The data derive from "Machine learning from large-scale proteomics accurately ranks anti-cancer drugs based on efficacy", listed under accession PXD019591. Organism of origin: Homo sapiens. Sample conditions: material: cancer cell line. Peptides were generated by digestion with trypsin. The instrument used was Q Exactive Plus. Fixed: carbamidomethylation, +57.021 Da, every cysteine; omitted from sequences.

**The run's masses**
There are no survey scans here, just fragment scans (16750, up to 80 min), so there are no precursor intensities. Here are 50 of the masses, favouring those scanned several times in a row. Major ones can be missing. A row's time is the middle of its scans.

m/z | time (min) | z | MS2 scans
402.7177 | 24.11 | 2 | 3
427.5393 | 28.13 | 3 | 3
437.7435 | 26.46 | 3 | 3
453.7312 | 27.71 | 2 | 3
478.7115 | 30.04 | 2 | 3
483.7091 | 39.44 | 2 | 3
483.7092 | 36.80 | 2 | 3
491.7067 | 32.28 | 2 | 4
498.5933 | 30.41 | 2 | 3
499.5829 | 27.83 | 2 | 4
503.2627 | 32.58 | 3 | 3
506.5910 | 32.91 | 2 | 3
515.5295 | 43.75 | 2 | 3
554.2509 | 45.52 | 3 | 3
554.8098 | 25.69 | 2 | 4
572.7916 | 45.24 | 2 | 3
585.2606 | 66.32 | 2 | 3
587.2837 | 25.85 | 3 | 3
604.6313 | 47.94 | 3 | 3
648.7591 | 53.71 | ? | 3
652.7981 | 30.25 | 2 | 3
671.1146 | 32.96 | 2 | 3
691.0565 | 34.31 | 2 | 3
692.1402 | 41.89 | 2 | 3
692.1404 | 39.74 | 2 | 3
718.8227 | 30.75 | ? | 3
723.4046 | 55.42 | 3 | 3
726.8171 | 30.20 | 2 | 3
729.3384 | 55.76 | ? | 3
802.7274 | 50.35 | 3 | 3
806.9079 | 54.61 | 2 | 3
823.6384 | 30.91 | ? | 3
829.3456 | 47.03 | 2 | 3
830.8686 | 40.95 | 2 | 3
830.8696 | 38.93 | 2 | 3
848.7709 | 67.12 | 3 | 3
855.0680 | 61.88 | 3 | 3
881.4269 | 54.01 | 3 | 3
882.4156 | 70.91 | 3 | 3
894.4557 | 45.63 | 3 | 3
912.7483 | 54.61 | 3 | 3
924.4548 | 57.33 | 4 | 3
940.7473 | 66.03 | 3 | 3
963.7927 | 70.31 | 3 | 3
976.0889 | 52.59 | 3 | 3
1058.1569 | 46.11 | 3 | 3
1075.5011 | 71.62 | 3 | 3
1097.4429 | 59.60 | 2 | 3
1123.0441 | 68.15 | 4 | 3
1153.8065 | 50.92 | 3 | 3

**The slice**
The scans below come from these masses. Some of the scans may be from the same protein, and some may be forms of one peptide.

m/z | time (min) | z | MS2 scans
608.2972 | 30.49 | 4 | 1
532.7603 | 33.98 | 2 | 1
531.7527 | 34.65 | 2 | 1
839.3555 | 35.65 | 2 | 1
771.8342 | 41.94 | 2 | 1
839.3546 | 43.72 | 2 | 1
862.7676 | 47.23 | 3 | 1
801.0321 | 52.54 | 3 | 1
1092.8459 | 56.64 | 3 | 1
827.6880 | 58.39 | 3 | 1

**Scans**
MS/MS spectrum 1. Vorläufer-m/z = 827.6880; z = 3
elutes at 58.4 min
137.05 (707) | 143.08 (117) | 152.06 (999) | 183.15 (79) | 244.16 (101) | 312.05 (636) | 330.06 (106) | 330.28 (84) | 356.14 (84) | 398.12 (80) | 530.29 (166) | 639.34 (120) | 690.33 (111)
Annotated peaks: b2 at 143.08, y2 at 244.16, y7-98 at 639.34
Assignment: AASS[Phospho]PDGFFWTQGSPKPGTAS[Phospho]PK 20%; alternatively AASSPDGFFWTQGS[Phospho]PKPGTAS[Phospho]PK 20%; alternatively AAS[Phospho]SPDGFFWTQGSPKPGTAS[Phospho]PK 5%; alternatively something else 55%
The doubt is over which residue is modified.

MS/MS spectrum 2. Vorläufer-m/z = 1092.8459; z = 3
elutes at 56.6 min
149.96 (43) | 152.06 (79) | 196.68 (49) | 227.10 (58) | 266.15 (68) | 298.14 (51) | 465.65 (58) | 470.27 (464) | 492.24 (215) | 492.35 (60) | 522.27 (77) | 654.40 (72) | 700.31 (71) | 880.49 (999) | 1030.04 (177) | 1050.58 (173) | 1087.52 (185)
Annotated peaks: internal PE at 227.10, internal PPA at 266.15, internal PEA at 298.14, y4 at 470.27, internal PPAPE at 492.24, y6 at 654.40, b7-18 at 700.31, y8 at 880.49, y10 at 1050.58
Assignment: NCVGSSLPEASPPAPEPSS[Phospho]PNAAVPEAIPTPR 25%; alternatively NCVGSSLPEAS[Phospho]PPAPEPSSPNAAVPEAIPTPR 15%; alternatively NCVGSSLPEASPPAPEPS[Phospho]SPNAAVPEAIPTPR 5%; alternatively something else 55%
The doubt is over which residue is modified.

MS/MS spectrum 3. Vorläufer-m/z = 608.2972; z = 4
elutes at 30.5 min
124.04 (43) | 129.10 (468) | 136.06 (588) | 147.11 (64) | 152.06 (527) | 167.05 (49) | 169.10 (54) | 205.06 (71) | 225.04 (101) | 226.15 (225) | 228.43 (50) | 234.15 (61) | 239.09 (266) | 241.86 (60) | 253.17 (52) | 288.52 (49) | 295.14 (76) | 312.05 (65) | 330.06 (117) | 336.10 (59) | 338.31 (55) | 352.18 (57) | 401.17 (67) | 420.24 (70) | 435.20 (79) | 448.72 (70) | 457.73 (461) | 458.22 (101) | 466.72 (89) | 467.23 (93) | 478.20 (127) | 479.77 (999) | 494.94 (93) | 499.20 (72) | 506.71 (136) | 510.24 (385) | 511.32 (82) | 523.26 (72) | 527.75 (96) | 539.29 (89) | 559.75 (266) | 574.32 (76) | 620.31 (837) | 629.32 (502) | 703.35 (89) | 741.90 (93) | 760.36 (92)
Annotated peaks: y1-18 at 129.10, y1 at 147.11, y2 at 234.15, y4 at 420.24, y9^2 at 479.77, y14^3 at 494.94, y12-18^2 at 620.31, y12^2 at 629.32, y14^2 at 741.90
Assignment: T[Phospho]PDGNKSPAPKPSDLRPGDVSSK 50%; alternatively TPDGNKS[Phospho]PAPKPSDLRPGDVSSK 40%
The doubt is over which residue is modified.

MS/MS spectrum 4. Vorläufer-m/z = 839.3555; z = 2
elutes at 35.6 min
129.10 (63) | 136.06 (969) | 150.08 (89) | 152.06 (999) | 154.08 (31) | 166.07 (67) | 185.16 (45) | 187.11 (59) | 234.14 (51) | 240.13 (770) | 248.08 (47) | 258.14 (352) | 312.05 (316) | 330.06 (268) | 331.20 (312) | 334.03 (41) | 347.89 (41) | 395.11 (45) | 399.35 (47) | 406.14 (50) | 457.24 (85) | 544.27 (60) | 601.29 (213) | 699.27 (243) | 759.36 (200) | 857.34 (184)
Annotated peaks: y1-18 at 129.10, internal SV at 187.11, y2 at 234.14, b3-18 at 240.13, b3 at 258.14, y3 at 331.20, y5-98 at 457.24, y6-98 at 544.27, y7-98 at 601.29, y7 at 699.27, y9-98 at 759.36, y9 at 857.34
Assignment: ASVLDTSM[Oxidation]SAGSGS[Phospho]PSK 80%; alternatively ASVLDTSM[Oxidation]SAGS[Phospho]GSPSK 5%
The doubt is over which residue is modified.

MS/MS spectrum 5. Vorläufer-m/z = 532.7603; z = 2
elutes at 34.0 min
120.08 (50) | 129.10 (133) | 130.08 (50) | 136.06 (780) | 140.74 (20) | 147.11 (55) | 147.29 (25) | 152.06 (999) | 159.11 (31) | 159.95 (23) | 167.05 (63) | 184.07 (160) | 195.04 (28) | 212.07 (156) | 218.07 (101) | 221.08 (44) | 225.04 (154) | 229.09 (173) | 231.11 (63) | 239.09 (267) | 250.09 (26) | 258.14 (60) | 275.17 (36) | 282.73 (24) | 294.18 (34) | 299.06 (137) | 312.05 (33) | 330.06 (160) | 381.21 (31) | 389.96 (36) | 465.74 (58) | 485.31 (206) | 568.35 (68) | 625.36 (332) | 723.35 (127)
Annotated peaks: y1-18 at 129.10, y1-17 at 130.08, y1 at 147.11, b2-17 at 212.07, b2 at 229.09, y2-17 at 258.14, y2 at 275.17, y4 at 485.31, y5-98 at 568.35, y6-98 at 625.36, y6 at 723.35
Assignment: NNLGT[Phospho]PLQK 99%

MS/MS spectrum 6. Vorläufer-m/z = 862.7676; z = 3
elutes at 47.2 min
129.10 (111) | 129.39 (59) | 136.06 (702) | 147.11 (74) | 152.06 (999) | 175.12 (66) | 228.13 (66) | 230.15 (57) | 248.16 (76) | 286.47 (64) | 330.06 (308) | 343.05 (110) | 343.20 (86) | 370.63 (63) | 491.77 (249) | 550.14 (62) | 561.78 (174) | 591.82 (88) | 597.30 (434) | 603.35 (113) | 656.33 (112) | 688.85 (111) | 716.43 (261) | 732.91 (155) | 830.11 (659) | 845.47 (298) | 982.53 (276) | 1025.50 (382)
Annotated peaks: y1-18 at 129.10, y1 at 147.11, internal GAV at 228.13, y2-18 at 230.15, y2 at 248.16, b3 at 343.20, y10^2 at 491.77, b11-98^2 at 561.78, y12^2 at 591.82, b12-98^2 at 597.30, y7 at 603.35, b6 at 656.33, y8 at 716.43, precursor-98^3 at 830.11, y9 at 845.47, y10 at 982.53, b10-98 at 1025.50
Assignment: SVRPTDSNVS[Phospho]PAISIHEIGAVGATK 80%; alternatively SVRPTDS[Phospho]NVSPAISIHEIGAVGATK 15%
The doubt is over which residue is modified.

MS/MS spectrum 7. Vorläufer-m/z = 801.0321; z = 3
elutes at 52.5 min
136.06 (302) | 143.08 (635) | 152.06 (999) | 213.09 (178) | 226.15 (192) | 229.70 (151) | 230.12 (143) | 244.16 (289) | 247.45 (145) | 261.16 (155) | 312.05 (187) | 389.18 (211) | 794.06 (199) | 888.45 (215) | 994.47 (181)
Annotated peaks: b2 at 143.08, y2-18 at 226.15, b3 at 230.12, y2 at 244.16, y18^2 at 994.47
Assignment: AASSPDGFFWTQGSPKPGTAS[Phospho]PK 30%; alternatively AASSPDGFFWTQGS[Phospho]PKPGTASPK 15%; alternatively something else 55%
The doubt is over which residue is modified.

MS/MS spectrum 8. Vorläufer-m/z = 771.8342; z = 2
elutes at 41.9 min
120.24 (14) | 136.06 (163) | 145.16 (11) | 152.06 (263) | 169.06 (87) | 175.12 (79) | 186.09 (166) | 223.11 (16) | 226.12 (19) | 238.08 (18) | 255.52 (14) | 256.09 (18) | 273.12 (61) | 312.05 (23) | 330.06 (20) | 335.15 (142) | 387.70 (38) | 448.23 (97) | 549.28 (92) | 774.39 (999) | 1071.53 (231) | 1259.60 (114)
Annotated peaks: b2-17 at 169.06, y1 at 175.12, b2 at 186.09, internal PQ at 226.12, b3-17 at 256.09, b3 at 273.12, y2 at 335.15, y6^2 at 387.70, y3 at 448.23, y4 at 549.28, y6 at 774.39, y9-98 at 1071.53, y11-98 at 1259.60
Assignment: GQSTDS[Phospho]LPQTICR 98%

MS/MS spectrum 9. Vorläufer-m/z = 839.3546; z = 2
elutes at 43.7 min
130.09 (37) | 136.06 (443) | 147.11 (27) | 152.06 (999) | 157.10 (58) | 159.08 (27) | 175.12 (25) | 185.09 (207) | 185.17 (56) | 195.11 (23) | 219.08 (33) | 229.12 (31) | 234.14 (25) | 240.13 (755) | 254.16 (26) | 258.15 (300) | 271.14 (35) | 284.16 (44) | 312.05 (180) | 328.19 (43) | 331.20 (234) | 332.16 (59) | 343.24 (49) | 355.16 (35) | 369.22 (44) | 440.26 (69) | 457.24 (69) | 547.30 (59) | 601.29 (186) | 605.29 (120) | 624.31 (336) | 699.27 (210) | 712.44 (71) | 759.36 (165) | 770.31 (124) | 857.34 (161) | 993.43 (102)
Annotated peaks: y1-17 at 130.09, y1 at 147.11, internal PS-28 at 157.10, b2 at 159.08, internal PS at 185.09, internal LD at 229.12, y2 at 234.14, b3-18 at 240.13, b3 at 258.15, internal VLD at 328.19, y3 at 331.20, y5-98 at 457.24, y7-98 at 601.29, y7 at 699.27, y9-98 at 759.36, y8 at 770.31, y9 at 857.34, y11-98 at 993.43
Assignment: ASVLDTSM[Oxidation]SAGSGS[Phospho]PSK 95%

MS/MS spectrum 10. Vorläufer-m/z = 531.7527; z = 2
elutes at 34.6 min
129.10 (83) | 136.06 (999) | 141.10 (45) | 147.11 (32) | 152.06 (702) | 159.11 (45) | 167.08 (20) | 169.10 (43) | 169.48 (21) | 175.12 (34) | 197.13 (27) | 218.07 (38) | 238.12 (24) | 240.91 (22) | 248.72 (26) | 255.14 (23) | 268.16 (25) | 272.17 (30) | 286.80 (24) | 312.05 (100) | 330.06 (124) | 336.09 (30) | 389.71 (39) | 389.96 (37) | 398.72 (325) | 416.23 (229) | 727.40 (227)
Annotated peaks: a2 at 141.10, b2 at 169.10, y1 at 175.12, b3-98 at 238.12, y2-17 at 255.14, y2 at 272.17, b3 at 336.09, y8-98^2 at 398.72, y4 at 416.23, y7 at 727.40
Assignment: APS[Phospho]PTLGSPR 99%

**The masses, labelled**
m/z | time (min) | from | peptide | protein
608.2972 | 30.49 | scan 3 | T[Phospho]PDGNKSPAPKPSDLRPGDVSSK (site uncertain) | CALD1
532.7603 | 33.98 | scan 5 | NNLGT[Phospho]PLQK | GPATCH8
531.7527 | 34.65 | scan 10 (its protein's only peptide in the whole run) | APS[Phospho]PTLGSPR | KIF26A (rests on one peptide)
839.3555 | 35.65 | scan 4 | ASVLDTSM[Oxidation]SAGSGS[Phospho]PSK (site uncertain) | LIMCH1
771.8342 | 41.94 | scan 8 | GQSTDS[Phospho]LPQTICR | FRMD6
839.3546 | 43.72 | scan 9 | ASVLDTSM[Oxidation]SAGSGS[Phospho]PSK | LIMCH1
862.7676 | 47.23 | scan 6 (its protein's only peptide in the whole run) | SVRPTDSNVS[Phospho]PAISIHEIGAVGATK (site uncertain) | PHKA1 (rests on one peptide)
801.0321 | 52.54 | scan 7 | AASSPDGFFWTQGSPKPGTAS[Phospho]PK (only a guess) | PRAG1, if the peptide is right
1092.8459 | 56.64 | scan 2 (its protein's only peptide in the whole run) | NCVGSSLPEASPPAPEPSS[Phospho]PNAAVPEAIPTPR (only a guess) | SCAND1, if the peptide is right (rests on one peptide)
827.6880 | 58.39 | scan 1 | AASS[Phospho]PDGFFWTQGSPKPGTAS[Phospho]PK (only a guess) | PRAG1, if the peptide is right